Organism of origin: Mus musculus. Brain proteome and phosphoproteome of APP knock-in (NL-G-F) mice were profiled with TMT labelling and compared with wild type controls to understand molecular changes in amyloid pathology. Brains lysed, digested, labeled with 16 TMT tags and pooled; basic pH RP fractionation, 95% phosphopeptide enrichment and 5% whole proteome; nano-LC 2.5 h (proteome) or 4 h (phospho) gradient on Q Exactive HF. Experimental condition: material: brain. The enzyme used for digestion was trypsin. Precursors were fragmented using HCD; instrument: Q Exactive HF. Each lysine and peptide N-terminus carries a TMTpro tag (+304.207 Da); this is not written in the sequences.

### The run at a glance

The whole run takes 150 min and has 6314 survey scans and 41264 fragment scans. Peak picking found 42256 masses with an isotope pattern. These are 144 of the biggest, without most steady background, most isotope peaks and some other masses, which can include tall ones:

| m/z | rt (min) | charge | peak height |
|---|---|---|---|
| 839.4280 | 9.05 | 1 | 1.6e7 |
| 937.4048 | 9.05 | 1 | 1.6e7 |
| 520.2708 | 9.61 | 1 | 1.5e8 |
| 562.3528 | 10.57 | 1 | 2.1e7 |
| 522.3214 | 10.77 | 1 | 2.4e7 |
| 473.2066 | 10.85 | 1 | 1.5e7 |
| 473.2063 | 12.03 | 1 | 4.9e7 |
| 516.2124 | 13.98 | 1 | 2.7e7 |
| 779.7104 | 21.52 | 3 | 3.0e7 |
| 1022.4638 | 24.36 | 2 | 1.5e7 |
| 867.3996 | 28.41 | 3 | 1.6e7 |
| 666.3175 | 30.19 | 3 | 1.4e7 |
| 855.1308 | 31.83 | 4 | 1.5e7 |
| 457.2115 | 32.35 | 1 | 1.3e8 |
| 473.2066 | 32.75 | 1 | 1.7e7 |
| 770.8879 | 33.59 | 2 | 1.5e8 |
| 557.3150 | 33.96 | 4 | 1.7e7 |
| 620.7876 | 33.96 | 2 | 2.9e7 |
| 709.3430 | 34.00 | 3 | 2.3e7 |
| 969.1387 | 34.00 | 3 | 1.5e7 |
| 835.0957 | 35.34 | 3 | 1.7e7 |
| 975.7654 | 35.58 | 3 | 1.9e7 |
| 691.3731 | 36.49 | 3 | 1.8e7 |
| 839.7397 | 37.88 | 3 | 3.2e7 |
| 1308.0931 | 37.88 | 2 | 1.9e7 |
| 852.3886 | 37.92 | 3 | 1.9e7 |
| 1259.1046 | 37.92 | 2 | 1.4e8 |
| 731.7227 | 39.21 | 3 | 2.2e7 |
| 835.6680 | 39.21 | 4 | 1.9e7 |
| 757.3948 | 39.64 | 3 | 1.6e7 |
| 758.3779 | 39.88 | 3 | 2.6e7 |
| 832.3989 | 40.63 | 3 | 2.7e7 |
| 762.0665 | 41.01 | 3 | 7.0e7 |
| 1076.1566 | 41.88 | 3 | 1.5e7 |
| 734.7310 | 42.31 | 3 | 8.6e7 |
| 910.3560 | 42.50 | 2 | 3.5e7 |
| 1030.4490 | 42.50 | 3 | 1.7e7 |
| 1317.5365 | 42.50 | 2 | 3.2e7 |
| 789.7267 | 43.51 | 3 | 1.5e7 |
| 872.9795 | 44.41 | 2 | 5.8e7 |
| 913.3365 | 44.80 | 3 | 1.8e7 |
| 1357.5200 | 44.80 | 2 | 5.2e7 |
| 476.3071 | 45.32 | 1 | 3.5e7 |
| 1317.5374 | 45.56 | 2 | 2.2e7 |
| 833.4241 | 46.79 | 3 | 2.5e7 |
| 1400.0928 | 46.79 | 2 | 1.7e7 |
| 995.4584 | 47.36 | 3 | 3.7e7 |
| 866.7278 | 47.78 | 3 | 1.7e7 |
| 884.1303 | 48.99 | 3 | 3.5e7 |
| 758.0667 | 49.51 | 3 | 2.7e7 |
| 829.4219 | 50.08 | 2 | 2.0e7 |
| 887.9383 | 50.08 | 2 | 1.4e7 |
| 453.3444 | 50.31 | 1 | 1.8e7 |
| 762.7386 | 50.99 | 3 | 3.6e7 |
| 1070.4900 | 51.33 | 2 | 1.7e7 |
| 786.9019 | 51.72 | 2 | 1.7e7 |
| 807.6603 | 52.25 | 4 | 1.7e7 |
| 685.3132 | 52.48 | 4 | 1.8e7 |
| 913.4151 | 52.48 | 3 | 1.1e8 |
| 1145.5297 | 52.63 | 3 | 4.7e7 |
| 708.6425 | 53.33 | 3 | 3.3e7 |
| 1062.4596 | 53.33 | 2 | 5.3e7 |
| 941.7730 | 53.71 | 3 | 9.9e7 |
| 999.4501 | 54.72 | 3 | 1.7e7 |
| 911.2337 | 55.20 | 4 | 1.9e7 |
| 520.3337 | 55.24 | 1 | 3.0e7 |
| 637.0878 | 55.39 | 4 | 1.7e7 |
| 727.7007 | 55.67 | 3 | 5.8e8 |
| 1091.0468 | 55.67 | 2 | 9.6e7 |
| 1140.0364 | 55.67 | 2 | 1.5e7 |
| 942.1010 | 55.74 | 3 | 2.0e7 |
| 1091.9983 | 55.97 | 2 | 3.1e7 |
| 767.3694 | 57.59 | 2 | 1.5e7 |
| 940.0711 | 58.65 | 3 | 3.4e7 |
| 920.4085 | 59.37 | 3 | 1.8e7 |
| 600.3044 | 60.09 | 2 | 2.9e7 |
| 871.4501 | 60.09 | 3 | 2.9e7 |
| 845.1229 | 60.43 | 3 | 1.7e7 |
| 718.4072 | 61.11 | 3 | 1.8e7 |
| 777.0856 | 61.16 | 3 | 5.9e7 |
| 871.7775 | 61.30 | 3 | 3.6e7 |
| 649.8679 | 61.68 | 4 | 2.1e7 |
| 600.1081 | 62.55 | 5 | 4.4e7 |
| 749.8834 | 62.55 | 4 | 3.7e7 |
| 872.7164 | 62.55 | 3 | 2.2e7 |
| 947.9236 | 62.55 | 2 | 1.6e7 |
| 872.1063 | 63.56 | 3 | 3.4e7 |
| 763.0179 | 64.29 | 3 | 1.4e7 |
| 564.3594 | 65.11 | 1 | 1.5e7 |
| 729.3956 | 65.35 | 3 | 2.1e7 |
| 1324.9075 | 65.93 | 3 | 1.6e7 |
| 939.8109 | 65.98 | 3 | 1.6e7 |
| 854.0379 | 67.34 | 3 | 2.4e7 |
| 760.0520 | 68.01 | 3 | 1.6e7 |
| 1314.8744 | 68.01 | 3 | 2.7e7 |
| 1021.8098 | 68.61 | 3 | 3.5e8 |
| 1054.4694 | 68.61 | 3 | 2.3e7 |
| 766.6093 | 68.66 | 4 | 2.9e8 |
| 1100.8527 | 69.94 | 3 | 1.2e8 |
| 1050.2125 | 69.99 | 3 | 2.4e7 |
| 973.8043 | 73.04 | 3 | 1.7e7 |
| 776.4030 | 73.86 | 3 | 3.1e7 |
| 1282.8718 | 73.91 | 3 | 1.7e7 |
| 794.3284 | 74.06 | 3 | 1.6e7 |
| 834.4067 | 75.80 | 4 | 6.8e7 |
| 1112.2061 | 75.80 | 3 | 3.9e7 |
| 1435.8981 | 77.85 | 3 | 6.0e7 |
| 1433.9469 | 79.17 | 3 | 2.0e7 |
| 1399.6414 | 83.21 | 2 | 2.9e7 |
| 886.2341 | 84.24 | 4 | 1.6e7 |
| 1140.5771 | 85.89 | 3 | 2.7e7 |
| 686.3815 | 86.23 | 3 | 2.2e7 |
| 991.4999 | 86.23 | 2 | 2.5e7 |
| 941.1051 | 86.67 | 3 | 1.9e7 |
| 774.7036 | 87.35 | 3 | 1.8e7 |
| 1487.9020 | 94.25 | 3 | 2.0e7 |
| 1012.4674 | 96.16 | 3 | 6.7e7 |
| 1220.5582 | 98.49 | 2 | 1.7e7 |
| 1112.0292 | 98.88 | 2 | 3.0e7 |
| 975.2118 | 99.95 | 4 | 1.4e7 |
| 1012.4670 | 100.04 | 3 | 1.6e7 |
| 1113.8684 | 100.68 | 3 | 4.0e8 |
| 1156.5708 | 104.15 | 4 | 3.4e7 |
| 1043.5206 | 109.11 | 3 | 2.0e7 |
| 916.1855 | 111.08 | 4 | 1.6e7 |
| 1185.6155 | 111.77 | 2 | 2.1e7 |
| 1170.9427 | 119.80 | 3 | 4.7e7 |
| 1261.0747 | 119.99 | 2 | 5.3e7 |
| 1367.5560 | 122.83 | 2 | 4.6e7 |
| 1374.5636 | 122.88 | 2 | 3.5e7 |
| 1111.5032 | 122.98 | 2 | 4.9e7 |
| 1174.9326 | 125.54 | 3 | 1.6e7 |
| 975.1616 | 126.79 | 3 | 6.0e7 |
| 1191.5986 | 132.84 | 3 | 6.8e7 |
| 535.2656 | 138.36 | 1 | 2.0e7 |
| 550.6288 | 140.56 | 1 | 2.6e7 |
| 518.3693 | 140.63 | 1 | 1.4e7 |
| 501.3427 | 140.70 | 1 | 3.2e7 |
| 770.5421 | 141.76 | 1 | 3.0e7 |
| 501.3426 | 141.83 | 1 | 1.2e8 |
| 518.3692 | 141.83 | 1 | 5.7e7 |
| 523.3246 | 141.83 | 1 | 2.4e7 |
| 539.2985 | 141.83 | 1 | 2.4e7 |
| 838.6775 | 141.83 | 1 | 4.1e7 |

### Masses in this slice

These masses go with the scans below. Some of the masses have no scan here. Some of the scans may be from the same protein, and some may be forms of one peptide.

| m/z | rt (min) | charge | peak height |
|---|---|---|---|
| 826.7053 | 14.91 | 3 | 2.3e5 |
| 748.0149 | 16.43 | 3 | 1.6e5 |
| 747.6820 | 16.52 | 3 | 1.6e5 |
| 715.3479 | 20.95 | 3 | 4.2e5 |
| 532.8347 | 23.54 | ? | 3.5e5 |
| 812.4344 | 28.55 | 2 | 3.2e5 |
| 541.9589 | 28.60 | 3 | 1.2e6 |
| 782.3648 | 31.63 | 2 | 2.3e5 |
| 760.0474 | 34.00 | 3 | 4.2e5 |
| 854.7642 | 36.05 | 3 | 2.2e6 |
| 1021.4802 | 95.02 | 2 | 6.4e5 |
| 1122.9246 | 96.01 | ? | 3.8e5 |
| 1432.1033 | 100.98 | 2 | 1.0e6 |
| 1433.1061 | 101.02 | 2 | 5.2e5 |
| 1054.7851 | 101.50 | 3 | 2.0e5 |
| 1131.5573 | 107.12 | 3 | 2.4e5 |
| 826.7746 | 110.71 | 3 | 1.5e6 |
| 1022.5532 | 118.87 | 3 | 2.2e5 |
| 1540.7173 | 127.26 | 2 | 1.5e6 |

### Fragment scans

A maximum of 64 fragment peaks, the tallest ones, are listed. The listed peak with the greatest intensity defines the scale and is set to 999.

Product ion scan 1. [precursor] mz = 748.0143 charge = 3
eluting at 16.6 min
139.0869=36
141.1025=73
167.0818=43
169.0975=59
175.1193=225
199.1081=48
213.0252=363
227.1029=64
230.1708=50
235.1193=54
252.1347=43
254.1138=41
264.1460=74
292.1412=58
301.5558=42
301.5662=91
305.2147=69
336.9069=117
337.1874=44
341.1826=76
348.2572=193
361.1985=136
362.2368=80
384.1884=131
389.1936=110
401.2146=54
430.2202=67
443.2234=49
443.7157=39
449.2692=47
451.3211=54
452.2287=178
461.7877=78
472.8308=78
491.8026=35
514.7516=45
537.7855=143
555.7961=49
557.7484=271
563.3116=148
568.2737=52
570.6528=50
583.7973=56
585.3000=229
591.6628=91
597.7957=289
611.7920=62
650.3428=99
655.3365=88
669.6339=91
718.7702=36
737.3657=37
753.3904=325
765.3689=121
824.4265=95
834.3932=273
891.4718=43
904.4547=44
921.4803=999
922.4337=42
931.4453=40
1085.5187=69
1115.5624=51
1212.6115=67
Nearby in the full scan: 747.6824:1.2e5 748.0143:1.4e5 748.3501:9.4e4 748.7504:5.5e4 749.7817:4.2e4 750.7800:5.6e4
Fragment annotation:
ion	m/z
y1 +R	175.1193
y3 +PE	401.2146
y5 +PS	585.3000
y7 +PA	753.3904
y8 +A	824.4265
y9 +P	921.4803
y11 +GH	1115.5624
y12 +P	1212.6115
y13^2 +P	655.3365
b1 +G	362.2368
b2 +S	449.2692
b3 +N	563.3116
b4 +S	650.3428
b5 +D	765.3689
y3-NH3	384.1884
y5-NH3	568.2737
y9-NH3	904.4547
b6-H3PO4	834.3932
b7-H3PO4	931.4453
b9-H3PO4	1085.5187
b10-H3PO4^2	611.7920
internal PA-CO	141.1025
internal PA	169.0975
internal PE-CO	199.1081
internal PE	227.1029
internal HP	235.1193
internal PPG	252.1347
internal PGH	292.1412
internal PAPA	337.1874
internal PPGH	389.1936
whole tag	305.2147
Likeliest peptide: GSNSDS(ph)PPGHPAPAPSPER selected as M+1
Probability: 99%

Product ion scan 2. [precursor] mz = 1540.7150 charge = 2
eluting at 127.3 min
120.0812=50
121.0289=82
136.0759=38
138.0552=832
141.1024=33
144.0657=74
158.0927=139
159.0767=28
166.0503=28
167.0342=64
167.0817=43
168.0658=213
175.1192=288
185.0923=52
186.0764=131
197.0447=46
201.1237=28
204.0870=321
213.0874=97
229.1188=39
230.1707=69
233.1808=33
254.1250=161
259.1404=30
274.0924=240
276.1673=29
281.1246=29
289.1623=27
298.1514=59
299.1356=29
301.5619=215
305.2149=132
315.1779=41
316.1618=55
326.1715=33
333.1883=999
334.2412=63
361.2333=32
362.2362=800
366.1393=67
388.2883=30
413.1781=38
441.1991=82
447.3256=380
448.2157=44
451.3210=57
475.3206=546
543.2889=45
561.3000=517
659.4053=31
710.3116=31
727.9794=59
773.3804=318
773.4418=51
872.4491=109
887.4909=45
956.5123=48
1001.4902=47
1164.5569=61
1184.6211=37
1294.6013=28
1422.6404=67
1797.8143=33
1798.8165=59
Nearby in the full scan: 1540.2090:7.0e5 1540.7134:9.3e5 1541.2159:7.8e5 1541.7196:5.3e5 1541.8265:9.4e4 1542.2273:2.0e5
Fragment annotation:
ion	m/z
y1 +R	175.1192
y2 +T	276.1673
y3 +G	333.1883
y4 +D	448.2157
y5 +L	561.3000
y7 +PD	773.3804
y8 +V	872.4491
y9 +E	1001.4902
y10 +Y	1164.5569
y12 +EE	1422.6404
y15 +FLD	1797.8143
b1 +G	362.2362
b2 +L	475.3206
b4 +PS	659.4053
b5 +N	773.4418
b6 +N	887.4909
y1-NH3	158.0927
y2-NH3	259.1404
y3-H2O	315.1779
y3-NH3	316.1618
y5-H2O	543.2889
b7-H3PO4	956.5123
b9-H3PO4	1184.6211
a1	334.2412
a2	447.3256
internal GT	159.0767
internal PS-H2O	167.0817
internal PS	185.0923
internal LD-CO	201.1237
internal PD	213.0874
internal LD	229.1188
internal PSN-H2O	281.1246
internal PSN	299.1356
internal EVP	326.1715
internal PSNN	413.1781
internal EVPD	441.1991
imm. F	120.0812
imm. Y	136.0759
whole tag	305.2149
y15 M+1	1798.8165
Likeliest peptide: GLPSNNS(ph)LDFLDEEYEVPDLDGTR selected as M+1
Probability: 99%

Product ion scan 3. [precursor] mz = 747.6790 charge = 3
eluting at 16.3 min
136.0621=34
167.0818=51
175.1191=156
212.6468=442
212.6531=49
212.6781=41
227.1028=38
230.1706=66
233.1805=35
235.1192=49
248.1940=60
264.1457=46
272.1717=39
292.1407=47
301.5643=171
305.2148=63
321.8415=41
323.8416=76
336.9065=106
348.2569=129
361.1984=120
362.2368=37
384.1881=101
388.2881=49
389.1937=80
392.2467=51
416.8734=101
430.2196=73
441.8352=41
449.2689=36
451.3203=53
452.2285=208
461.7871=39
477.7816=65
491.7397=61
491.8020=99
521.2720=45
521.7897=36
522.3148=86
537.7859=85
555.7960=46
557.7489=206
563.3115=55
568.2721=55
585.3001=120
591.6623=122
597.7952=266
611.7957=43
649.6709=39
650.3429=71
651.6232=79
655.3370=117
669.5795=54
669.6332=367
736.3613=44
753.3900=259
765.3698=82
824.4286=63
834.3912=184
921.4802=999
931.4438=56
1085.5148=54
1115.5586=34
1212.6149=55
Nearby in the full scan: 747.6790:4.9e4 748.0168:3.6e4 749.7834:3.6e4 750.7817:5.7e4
Fragment annotation:
ion	m/z
y1 +R	175.1191
y5	585.3001
y7 +PA	753.3900
y8 +A	824.4286
y9 +P	921.4802
y11 +GH	1115.5586
y12 +P	1212.6149
y13^2 +P	655.3370
b1 +G	362.2368
b2 +S	449.2689
b3 +N	563.3115
b4 +S	650.3429
b5 +D	765.3698
y3-NH3	384.1881
y5-NH3	568.2721
y7-NH3	736.3613
b6-H3PO4	834.3912
b7-H3PO4	931.4438
b9-H3PO4	1085.5148
b10-H3PO4^2	611.7957
internal PE	227.1028
internal HP	235.1192
internal PGH	292.1407
internal PPGH	389.1937
internal PAPAPS	521.2720
whole tag	305.2148
Likeliest peptide: GSNSDS(ph)PPGHPAPAPSPER
Probability: 99%

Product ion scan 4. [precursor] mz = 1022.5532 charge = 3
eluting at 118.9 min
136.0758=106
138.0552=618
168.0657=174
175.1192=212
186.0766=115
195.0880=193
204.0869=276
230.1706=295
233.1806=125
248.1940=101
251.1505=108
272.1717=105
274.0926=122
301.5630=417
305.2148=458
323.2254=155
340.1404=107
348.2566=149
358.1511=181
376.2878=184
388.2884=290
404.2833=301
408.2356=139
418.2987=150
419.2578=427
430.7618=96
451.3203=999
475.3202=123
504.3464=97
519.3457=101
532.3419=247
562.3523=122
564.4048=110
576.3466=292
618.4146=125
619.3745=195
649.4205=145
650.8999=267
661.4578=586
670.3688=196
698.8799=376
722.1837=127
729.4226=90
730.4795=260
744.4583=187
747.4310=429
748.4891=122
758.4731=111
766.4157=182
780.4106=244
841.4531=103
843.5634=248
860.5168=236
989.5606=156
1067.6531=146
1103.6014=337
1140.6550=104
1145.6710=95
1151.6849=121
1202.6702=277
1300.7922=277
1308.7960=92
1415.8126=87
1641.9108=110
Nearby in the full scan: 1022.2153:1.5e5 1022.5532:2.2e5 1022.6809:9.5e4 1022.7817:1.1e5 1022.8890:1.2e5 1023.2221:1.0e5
Fragment annotation:
ion	m/z
y1 +K	451.3203
y2 +L	564.4048
y3 +P	661.4578
b1 +N	419.2578
b2 +L	532.3419
b3 +S	619.3745
b4 +Q	747.4310
b5 +I	860.5168
b6 +E	989.5606
b7 +N	1103.6014
b8 +V	1202.6702
b9^2 +H	670.3688
b10^2 +G	698.8799
b11^2 +Y	780.4106
y4-H3PO4	730.4795
y5-H3PO4	843.5634
y7-H3PO4	1067.6531
y9-H3PO4	1308.7960
b4-H2O	729.4226
a2	504.3464
internal HG	195.0880
internal HI	251.1505
internal HGY	358.1511
imm. Y	136.0758
whole tag	305.2148
Likeliest peptide: NLSQIENVHGYVLQSHIS(ph)PLK selected as M+1
Probability: 95%

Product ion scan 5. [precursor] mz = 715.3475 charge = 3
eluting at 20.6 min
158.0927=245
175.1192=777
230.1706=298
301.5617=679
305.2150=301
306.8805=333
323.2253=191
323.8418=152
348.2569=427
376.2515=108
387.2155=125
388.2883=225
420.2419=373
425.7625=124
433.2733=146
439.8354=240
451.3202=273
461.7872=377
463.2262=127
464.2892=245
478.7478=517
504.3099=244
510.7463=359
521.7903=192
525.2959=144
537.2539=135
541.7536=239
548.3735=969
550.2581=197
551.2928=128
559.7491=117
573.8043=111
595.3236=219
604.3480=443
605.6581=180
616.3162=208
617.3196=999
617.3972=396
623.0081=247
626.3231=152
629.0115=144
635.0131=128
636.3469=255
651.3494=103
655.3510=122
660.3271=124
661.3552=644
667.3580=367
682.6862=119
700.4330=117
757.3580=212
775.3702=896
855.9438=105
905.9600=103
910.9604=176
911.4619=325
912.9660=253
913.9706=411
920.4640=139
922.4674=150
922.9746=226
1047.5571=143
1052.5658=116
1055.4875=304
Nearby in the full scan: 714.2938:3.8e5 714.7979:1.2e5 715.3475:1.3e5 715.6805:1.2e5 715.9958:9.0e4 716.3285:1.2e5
Fragment annotation:
ion	m/z
y1 +R	175.1192
y5	463.2262
y6 +S	550.2581
y8 +PQ	775.3702
b1 +A	376.2515
b2 +G	433.2733
b3 +A	504.3099
b4 +L	617.3972
y1-NH3	158.0927
y8-H2O	757.3580
y11-H3PO4	1055.4875
b5-CH4SO	700.4330
b10-H3PO4^2	636.3469
a1	348.2569
precursor-H3PO4^3	682.6862
whole tag	305.2150
Likeliest peptide: AGALM(ox)ARPNS(ph)PQSSGSGR
Probability: 99%

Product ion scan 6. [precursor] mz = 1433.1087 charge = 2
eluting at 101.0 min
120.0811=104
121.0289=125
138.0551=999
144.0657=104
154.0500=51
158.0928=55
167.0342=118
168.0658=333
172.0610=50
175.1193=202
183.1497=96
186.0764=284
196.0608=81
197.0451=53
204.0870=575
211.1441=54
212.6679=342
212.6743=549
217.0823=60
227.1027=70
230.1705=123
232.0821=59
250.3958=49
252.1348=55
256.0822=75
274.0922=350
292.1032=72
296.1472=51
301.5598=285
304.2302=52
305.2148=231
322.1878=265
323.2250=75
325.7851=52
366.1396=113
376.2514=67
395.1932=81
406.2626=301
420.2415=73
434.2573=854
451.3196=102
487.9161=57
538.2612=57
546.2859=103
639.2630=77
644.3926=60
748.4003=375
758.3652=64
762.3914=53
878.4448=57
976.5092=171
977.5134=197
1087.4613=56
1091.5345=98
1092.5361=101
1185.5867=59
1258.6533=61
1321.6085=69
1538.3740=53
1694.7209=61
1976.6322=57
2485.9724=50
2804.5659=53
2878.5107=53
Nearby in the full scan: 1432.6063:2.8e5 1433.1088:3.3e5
Fragment annotation:
ion	m/z
y1 +R	175.1193
y2 +F	322.1878
y4 +SE	538.2612
y6 +PI	748.4003
y8 +VE	976.5092
y9 +D	1091.5345
b1 +E	434.2573
b3 +PL	644.3926
y1-NH3	158.0928
a1	406.2626
imm. F	120.0811
whole tag	305.2148
y8 M+1	977.5134
y9 M+1	1092.5361
Likeliest peptide: EPLS(ph)DEDEEDNDDVEPISEFR selected as M+2
Probability: 70%
Alternative assignments: EPLS(ph)DEDEEDN(deam)DDVEPISEFR selected as M+1, 20%

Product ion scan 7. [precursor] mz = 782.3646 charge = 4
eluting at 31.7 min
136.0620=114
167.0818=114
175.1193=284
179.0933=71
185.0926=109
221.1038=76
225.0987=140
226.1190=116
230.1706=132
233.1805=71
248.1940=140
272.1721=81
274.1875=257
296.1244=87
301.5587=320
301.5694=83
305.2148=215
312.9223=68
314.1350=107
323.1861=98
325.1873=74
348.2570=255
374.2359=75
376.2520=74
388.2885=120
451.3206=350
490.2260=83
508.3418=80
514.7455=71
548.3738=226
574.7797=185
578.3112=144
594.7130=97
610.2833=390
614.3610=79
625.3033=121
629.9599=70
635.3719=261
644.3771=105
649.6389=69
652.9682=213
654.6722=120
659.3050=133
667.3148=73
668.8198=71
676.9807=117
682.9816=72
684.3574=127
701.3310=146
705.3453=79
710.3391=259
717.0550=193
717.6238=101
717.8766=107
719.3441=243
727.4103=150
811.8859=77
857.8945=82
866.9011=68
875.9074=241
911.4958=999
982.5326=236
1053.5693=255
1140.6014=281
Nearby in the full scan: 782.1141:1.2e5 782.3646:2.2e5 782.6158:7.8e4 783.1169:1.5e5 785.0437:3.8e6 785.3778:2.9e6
Fragment annotation:
ion	m/z
y1 +R	175.1193
y2 +V	274.1875
y6	727.4103
y8 +PS	911.4958
y9 +A	982.5326
y10 +A	1053.5693
y11 +S	1140.6014
b3-H3PO4^2	323.1861
b8-H3PO4^2	574.7797
b9-H3PO4^2	625.3033
b10-H3PO4^2	668.8198
b11-H3PO4^2	719.3441
b14-H3PO4^2	875.9074
internal PSE-H2O	296.1244
internal PSE	314.1350
internal PQV	325.1873
whole tag	305.2148
Likeliest peptide: S(ph)RDESASETSTPSEHSAAPSPQVEVR selected as M+1
Probability: 95%

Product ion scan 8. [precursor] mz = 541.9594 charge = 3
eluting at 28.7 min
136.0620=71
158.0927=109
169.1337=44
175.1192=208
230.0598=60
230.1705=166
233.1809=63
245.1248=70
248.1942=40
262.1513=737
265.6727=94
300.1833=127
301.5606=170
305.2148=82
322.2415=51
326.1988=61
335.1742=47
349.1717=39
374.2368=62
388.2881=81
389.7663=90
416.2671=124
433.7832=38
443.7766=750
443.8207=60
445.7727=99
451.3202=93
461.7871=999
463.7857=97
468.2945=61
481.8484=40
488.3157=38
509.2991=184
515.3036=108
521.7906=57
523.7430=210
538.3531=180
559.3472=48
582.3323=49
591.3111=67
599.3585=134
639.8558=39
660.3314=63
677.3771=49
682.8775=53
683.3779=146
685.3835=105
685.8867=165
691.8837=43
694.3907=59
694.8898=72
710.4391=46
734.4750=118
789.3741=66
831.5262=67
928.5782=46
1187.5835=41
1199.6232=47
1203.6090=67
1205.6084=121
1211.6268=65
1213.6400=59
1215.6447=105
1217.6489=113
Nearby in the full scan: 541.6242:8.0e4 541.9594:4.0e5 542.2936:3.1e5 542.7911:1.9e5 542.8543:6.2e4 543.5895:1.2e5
Fragment annotation:
ion	m/z
y1 +R	175.1192
y2 +S	262.1513
y5 +LSE	591.3111
b2^2 +KE	433.7832
y1-NH3	158.0927
y2-NH3	245.1248
y6-H3PO4	660.3314
y7-H3PO4	789.3741
b3-H3PO4^2	468.2945
b5-H2O	1215.6447
precursor-H3PO4^3	509.2991
whole tag	305.2148
Likeliest peptide: KES(ph)LSESR
Probability: 99%

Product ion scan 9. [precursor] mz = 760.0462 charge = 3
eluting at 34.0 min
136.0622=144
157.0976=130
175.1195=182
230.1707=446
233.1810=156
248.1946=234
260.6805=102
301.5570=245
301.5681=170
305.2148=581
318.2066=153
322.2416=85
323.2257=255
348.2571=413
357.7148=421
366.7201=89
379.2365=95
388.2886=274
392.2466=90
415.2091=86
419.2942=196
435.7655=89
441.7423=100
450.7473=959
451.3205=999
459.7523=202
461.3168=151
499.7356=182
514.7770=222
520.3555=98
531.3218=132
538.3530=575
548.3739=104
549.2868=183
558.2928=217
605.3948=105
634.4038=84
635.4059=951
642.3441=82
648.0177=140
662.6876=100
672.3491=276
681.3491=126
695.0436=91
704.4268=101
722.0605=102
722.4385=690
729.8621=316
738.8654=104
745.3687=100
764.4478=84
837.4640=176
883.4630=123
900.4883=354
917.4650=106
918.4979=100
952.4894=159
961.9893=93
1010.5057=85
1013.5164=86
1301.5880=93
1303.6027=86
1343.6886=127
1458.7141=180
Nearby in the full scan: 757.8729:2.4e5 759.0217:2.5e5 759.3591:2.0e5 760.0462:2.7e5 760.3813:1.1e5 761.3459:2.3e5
Fragment annotation:
ion	m/z
y1 +K	451.3205
y2 +S	538.3530
y3 +P	635.4059
y3^2	318.2066
y4 +S	722.4385
y5 +D	837.4640
y6 +D	952.4894
b1 +R	461.3168
b6^2	499.7356
y4-H2O	704.4268
b2-NH3	531.3218
b4-H3PO4^2	357.7148
b6-H3PO4	900.4883
b6-H3PO4^2	450.7473
b7-H3PO4^2	514.7770
b8-H3PO4^2	558.2928
b10-H3PO4	1343.6886
b10-H3PO4^2	672.3491
b11-H3PO4	1458.7141
b11-H3PO4^2	729.8621
a2	520.3555
whole tag	305.2148
Likeliest peptide: RSPS(ph)ADQSLDDSPSK
Probability: 95%

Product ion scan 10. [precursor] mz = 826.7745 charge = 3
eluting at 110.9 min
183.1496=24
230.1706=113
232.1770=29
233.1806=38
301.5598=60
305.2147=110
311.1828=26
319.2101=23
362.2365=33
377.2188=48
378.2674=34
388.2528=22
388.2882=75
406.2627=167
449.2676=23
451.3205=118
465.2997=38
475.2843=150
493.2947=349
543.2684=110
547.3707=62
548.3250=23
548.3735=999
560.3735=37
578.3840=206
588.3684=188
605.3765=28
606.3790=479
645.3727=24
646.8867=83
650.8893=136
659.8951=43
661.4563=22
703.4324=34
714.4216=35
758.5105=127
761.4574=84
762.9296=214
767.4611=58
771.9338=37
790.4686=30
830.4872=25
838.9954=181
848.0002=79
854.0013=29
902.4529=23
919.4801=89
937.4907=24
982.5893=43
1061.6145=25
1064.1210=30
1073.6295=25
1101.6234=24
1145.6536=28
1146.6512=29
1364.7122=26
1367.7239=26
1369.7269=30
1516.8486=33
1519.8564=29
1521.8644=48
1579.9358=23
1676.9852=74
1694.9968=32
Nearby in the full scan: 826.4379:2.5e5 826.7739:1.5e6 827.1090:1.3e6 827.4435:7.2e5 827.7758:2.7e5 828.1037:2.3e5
Fragment annotation:
ion	m/z
y1 +K	451.3205
y2 +P	548.3735
y3 +I	661.4563
y4 +P	758.5105
b1 +T	406.2627
b2 +S	493.2947
b3 +L	606.3790
b4 +P	703.4324
y9-H3PO4^2	650.8893
b2-H2O	475.2843
b3-H2O	588.3684
b7-H3PO4	982.5893
b10-H3PO4^2	646.8867
a1	378.2674
a2	465.2997
a3	578.3840
internal PGR	311.1828
whole tag	305.2147
Likeliest peptide: TSLPPIS(ph)PGRYS(ph)PIPK
Probability: 98%

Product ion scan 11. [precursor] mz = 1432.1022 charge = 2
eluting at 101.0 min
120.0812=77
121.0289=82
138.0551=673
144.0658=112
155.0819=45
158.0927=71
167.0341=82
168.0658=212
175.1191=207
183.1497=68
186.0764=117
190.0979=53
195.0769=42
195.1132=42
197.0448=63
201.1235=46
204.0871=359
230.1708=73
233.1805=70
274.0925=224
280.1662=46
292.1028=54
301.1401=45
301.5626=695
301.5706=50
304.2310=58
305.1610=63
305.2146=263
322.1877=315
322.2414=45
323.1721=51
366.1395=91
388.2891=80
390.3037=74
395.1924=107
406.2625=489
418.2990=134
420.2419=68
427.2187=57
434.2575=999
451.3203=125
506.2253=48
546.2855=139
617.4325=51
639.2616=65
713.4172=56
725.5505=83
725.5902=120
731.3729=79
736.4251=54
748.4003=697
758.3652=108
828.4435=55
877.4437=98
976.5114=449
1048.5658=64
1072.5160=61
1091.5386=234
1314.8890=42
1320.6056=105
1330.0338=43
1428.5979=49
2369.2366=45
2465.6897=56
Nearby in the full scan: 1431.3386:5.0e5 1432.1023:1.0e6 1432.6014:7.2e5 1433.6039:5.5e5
Fragment annotation:
ion	m/z
y1 +R	175.1191
y2 +F	322.1877
y6	748.4003
y7 +E	877.4437
y8 +V	976.5114
y9 +D	1091.5386
y11 +ND	1320.6056
b1 +E	434.2575
y1-NH3	158.0927
y2-NH3	305.1610
y6-NH3	731.3729
b4-H3PO4	713.4172
b5-H3PO4	828.4435
b7-H3PO4	1072.5160
a1	406.2625
internal IS	201.1235
internal EPIS	427.2187
imm. F	120.0812
whole tag	305.2146
Likeliest peptide: EPLS(ph)DEDEEDNDDVEPISEFR
Probability: 99%

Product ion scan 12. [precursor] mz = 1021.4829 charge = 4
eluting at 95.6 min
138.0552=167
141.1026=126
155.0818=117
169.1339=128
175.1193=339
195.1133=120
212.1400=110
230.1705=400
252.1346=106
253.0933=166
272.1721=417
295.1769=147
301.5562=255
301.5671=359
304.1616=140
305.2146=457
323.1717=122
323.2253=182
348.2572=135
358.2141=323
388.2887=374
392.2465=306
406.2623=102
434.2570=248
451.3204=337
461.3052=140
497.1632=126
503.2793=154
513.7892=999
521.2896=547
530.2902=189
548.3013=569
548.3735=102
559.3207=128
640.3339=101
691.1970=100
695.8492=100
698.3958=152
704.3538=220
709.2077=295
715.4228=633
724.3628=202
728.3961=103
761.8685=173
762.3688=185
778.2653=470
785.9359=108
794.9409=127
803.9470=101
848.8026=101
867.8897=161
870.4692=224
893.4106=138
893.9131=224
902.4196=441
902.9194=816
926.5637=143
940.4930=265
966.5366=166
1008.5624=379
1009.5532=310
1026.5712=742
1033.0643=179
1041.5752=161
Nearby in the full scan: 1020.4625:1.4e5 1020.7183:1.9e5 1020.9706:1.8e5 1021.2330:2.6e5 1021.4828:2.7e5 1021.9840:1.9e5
Fragment annotation:
ion	m/z
y1 +R	175.1193
y2 +P	272.1721
y6	715.4228
y6^2	358.2141
y9 +PVD	1026.5712
y9^2	513.7892
y12^2 +EHD	704.3538
y13^2 +D	761.8685
b1 +S	392.2465
y6-NH3	698.3958
y9-H2O	1008.5624
y9-NH3	1009.5532
y16-H3PO4^2	902.4196
b3-H3PO4	548.3013
b9-H3PO4^2	794.9409
b11-NH3^2	940.4930
b14-H3PO4^2	1041.5752
internal HD	253.0933
internal DDEH	497.1632
whole tag	305.2146
y13^2 M+1	762.3688
y16-H3PO4^2 M+1	902.9194
Likeliest peptide: SSS(ph)PTSHWKPLAPDPS(ph)DDEHDPVDSISRPR selected as M+2
Probability: 60%
Alternative assignments: SS(ph)SPTSHWKPLAPDPS(ph)DDEHDPVDSISRPR selected as M+2, 15%

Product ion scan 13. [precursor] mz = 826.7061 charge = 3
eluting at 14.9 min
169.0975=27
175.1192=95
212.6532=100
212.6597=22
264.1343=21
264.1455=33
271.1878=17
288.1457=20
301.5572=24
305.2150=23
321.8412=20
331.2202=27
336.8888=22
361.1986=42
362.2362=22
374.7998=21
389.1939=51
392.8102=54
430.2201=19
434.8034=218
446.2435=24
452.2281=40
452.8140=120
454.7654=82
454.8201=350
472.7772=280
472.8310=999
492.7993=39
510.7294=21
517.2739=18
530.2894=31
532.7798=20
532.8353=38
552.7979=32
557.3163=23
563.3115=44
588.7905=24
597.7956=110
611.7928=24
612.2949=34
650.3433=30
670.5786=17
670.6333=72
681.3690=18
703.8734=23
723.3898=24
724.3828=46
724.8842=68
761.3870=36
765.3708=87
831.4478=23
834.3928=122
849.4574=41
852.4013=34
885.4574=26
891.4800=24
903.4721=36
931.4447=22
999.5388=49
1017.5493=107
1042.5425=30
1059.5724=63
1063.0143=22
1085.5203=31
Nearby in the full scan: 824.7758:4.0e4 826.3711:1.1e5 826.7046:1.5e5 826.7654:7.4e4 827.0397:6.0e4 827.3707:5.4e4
Fragment annotation:
ion	m/z
y1 +R	175.1192
y2 +R	331.2202
y4 +PE	557.3163
b1 +G	362.2362
b3 +SN	563.3115
b4 +S	650.3433
b5 +D	765.3708
y6-H3PO4	723.3898
y8-H3PO4	891.4800
y8-H3PO4^2	446.2435
y10-H3PO4	1059.5724
y10-H3PO4^2	530.2894
y14-H3PO4^2	724.3828
b6-H3PO4	834.3928
b7-H3PO4	931.4447
b9-H3PO4	1085.5203
b10-H3PO4^2	611.7928
whole tag	305.2150
b10-H3PO4^2 M+1	612.2949
y14-H3PO4^2 M+1	724.8842
Likeliest peptide: GSNSDS(ph)PPGHPAPAPS(ph)PERR selected as M+1
Probability: 99%

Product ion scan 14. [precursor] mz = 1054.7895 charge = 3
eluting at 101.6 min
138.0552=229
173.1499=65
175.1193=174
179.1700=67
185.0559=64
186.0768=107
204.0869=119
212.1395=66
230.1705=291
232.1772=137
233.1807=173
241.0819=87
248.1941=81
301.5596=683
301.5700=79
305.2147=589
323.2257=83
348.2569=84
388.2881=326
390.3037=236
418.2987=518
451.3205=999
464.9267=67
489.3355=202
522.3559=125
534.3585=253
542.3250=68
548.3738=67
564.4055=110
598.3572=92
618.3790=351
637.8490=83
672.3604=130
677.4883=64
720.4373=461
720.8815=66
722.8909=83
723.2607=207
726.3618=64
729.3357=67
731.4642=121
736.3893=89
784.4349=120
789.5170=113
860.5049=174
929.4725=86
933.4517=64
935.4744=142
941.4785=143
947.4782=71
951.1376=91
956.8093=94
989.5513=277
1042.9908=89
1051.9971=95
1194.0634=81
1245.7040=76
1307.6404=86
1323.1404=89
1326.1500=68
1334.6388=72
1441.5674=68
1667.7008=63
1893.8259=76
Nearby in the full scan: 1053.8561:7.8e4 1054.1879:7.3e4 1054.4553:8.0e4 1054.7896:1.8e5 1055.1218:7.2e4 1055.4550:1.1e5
Fragment annotation: none made
Likeliest peptide: not identified

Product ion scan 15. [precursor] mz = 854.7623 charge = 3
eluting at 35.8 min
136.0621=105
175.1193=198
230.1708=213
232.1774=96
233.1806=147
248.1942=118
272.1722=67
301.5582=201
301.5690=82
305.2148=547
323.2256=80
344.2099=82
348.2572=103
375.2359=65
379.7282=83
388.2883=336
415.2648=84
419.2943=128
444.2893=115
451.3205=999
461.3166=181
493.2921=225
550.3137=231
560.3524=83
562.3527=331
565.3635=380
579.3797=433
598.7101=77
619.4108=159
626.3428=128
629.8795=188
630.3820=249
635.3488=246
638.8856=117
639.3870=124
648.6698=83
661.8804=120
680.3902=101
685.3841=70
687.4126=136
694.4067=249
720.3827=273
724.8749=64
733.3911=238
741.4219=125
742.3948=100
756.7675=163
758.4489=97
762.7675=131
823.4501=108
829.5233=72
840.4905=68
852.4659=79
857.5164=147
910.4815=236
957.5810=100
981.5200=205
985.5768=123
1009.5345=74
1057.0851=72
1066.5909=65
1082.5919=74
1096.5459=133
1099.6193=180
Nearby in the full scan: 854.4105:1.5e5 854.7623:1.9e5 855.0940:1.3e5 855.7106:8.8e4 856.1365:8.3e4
Fragment annotation:
ion	m/z
y1 +K	451.3205
y2 +Q	579.3797
y3 +D	694.4067
y4 +E	823.4501
y5 +S	910.4815
y6 +A	981.5200
y7 +D	1096.5459
b1 +R	461.3166
b3 +PE	687.4126
b3^2	344.2099
b4 +A	758.4489
b4^2	379.7282
b5 +V	857.5164
b6 +Q	985.5768
b6^2	493.2921
b7 +N	1099.6193
b7^2	550.3137
y2-NH3	562.3527
b4-NH3	741.4219
b5-NH3	840.4905
b7-NH3	1082.5919
b9-H3PO4^2	635.3488
b11-H3PO4^2	742.3948
a5	829.5233
a6	957.5810
whole tag	305.2148
Likeliest peptide: RPEAVQNTS(ph)VDASEDQK
Probability: 80%
Alternative assignments: RPEAVQNT(ph)SVDASEDQK, 20%

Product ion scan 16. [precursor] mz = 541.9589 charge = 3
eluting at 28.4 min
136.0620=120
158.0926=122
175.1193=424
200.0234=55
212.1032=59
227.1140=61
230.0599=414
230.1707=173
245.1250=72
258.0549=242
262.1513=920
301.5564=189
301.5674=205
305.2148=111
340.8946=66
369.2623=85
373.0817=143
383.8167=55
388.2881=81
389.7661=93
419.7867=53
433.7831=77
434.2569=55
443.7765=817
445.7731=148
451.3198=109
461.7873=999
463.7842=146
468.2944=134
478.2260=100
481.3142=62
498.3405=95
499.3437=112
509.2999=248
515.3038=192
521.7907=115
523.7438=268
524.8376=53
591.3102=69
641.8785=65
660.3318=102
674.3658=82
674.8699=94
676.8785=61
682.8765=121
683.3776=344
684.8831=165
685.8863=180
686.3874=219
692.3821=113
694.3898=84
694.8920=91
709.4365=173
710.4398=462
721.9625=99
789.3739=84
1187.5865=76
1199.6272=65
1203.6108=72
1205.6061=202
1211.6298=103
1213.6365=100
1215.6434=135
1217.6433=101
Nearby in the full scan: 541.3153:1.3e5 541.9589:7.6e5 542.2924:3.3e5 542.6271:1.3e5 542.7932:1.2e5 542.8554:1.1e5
Same precursor as scan 8 and at about the same time. Shared peaks include that scan's b2^2, y1, y2 and y5.
Fragment annotation:
ion	m/z
y1 +R	175.1193
y2 +S	262.1513
y4 +SE	478.2260
y5 +L	591.3102
b1^2 +K	369.2623
b2^2 +E	433.7831
y1-NH3	158.0926
y2-NH3	245.1250
y6-H3PO4	660.3318
y7-H3PO4	789.3739
b3-H3PO4^2	468.2944
b4-H3PO4^2	524.8376
precursor-H3PO4^3	509.2999
whole tag	305.2148
Likeliest peptide: KES(ph)LSESR
Probability: 99%

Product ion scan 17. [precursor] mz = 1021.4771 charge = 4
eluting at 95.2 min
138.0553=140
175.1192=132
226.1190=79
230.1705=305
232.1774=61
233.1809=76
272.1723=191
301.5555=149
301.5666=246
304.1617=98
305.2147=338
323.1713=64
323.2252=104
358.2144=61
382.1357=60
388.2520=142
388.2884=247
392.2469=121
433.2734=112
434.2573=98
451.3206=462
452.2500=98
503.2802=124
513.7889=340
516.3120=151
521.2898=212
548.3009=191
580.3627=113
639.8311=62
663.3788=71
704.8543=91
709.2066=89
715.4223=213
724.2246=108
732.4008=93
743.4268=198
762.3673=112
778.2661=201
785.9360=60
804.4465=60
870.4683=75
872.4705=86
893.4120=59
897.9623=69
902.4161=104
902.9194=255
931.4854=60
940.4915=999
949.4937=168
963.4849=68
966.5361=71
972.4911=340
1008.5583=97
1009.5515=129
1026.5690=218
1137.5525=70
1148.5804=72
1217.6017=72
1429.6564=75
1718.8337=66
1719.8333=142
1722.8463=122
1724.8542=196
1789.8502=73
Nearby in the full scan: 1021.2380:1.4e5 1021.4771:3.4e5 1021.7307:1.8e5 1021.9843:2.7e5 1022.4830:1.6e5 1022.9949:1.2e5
Fragment annotation:
ion	m/z
y1 +R	175.1192
y2 +P	272.1723
y6	715.4223
y6^2	358.2144
y9 +PVD	1026.5690
y9^2	513.7889
y11^2 +HD	639.8311
b1 +S	392.2469
y9-H2O	1008.5583
y9-NH3	1009.5515
y16-H3PO4^2	902.4161
b3-H3PO4	548.3009
b11-NH3^2	940.4915
internal DEH	382.1357
whole tag	305.2147
y16-H3PO4^2 M+1	902.9194
Likeliest peptide: SSS(ph)PTSHWKPLAPDPS(ph)DDEHDPVDSISRPR selected as M+2
Probability: 50%
Alternative assignments: SS(ph)SPTSHWKPLAPDPS(ph)DDEHDPVDSISRPR selected as M+2, 10%; SSS(ph)PTS(ph)HWKPLAPDPSDDEHDPVDSISRPR selected as M+2, 10%

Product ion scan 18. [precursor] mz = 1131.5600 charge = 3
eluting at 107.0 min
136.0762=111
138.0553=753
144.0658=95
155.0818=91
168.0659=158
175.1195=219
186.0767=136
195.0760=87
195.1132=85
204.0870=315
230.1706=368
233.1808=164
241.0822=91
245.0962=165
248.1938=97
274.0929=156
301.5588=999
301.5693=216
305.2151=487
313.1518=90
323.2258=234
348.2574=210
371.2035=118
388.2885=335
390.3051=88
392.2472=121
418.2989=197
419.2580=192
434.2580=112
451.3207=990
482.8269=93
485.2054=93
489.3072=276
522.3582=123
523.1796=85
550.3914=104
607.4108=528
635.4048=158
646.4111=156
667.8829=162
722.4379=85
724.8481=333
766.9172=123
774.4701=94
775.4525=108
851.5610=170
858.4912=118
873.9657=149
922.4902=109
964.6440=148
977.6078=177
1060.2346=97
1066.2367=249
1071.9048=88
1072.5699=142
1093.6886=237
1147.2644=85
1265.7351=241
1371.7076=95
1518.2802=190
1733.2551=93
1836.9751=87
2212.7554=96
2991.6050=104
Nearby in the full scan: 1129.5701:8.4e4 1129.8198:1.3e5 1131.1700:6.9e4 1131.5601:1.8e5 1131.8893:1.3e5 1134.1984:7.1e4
Fragment annotation:
ion	m/z
y1 +K	451.3207
y2 +V	550.3914
y3 +G	607.4108
y4 +D	722.4379
y6 +RV	977.6078
y6^2	489.3072
y9^2 +LED	667.8829
b1 +N	419.2580
b2 +K	851.5610
b3 +L	964.6440
b3^2	482.8269
b4 +E	1093.6886
b6 +GD	1265.7351
y11-H3PO4^2	766.9172
y13-H3PO4^2	873.9657
internal DRV	371.2035
whole tag	305.2151
Likeliest peptide: NKLEGDS(ph)DVDS(ph)ELEDRVDGVK selected as M+1
Probability: 99%

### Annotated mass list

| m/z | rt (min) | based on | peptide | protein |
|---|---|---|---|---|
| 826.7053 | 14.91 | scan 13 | GSNSDS(ph)PPGHPAPAPS(ph)PERR selected as M+1 | Ankrd63 |
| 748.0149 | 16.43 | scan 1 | GSNSDS(ph)PPGHPAPAPSPER selected as M+1 | Ankrd63 |
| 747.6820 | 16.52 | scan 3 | GSNSDS(ph)PPGHPAPAPSPER | Ankrd63 |
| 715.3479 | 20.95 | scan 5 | AGALM(ox)ARPNS(ph)PQSSGSGR | Ankrd63 |
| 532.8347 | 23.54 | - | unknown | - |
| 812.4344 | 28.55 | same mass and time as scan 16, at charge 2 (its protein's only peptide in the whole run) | KES(ph)LSESR | Kcnip2 (rests on one peptide) |
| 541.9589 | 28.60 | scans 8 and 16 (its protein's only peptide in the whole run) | KES(ph)LSESR | Kcnip2 (rests on one peptide) |
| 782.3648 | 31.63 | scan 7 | S(ph)RDESASETSTPSEHSAAPSPQVEVR selected as M+1 | Myo18a |
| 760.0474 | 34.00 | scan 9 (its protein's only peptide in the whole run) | RSPS(ph)ADQSLDDSPSK | Kcnq2 (or a close relative) (rests on one peptide) |
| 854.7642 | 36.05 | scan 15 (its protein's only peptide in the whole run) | RPEAVQNTS(ph)VDASEDQK (site uncertain) | Pde2a (rests on one peptide) |
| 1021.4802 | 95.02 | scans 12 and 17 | SSS(ph)PTSHWKPLAPDPS(ph)DDEHDPVDSISRPR selected as M+2 (uncertain) | Myo18a, if the peptide is right |
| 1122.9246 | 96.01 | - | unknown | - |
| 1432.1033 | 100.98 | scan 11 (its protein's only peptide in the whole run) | EPLS(ph)DEDEEDNDDVEPISEFR | Clns1a (rests on one peptide) |
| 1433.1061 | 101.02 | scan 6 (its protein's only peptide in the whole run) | EPLS(ph)DEDEEDNDDVEPISEFR selected as M+2 (uncertain) | Clns1a (rests on one peptide) |
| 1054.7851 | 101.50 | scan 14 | unknown | - |
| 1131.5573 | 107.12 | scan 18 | NKLEGDS(ph)DVDS(ph)ELEDRVDGVK selected as M+1 | Myo18a |
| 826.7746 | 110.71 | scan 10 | TSLPPIS(ph)PGRYS(ph)PIPK | Dlg2 |
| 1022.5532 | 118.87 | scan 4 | NLSQIENVHGYVLQSHIS(ph)PLK selected as M+1 | Dlg2 |
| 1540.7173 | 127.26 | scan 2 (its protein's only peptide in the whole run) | GLPSNNS(ph)LDFLDEEYEVPDLDGTR selected as M+1 | Pde2a (rests on one peptide) |

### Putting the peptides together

- Scans 1, 3, 5 and 13: 3 peptides of Ankyrin repeat domain-containing protein 63 (Ankrd63, A2ARS0). These scans cover residues 188-207 and 284-301 of its 390 residues.
- Scans 2 and 15: 2 peptides of cGMP-dependent 3',5'-cyclic phosphodiesterase (Pde2a, Q922S4). These scans cover residues 196-212 and 905-928 of its 939 residues.
- Scans 4 and 10: 2 peptides of Disks large homolog 2 (Dlg2, Q91XM9). These scans cover residues 48-68 and 317-332 of its 852 residues.
- Scans 7 and 18: 2 peptides of Unconventional myosin-XVIIIa (Myo18a, Q9JMH9). These scans cover residues 145-170 and 1960-1980 of its 2050 residues. Scans 12 and 17 may belong here too.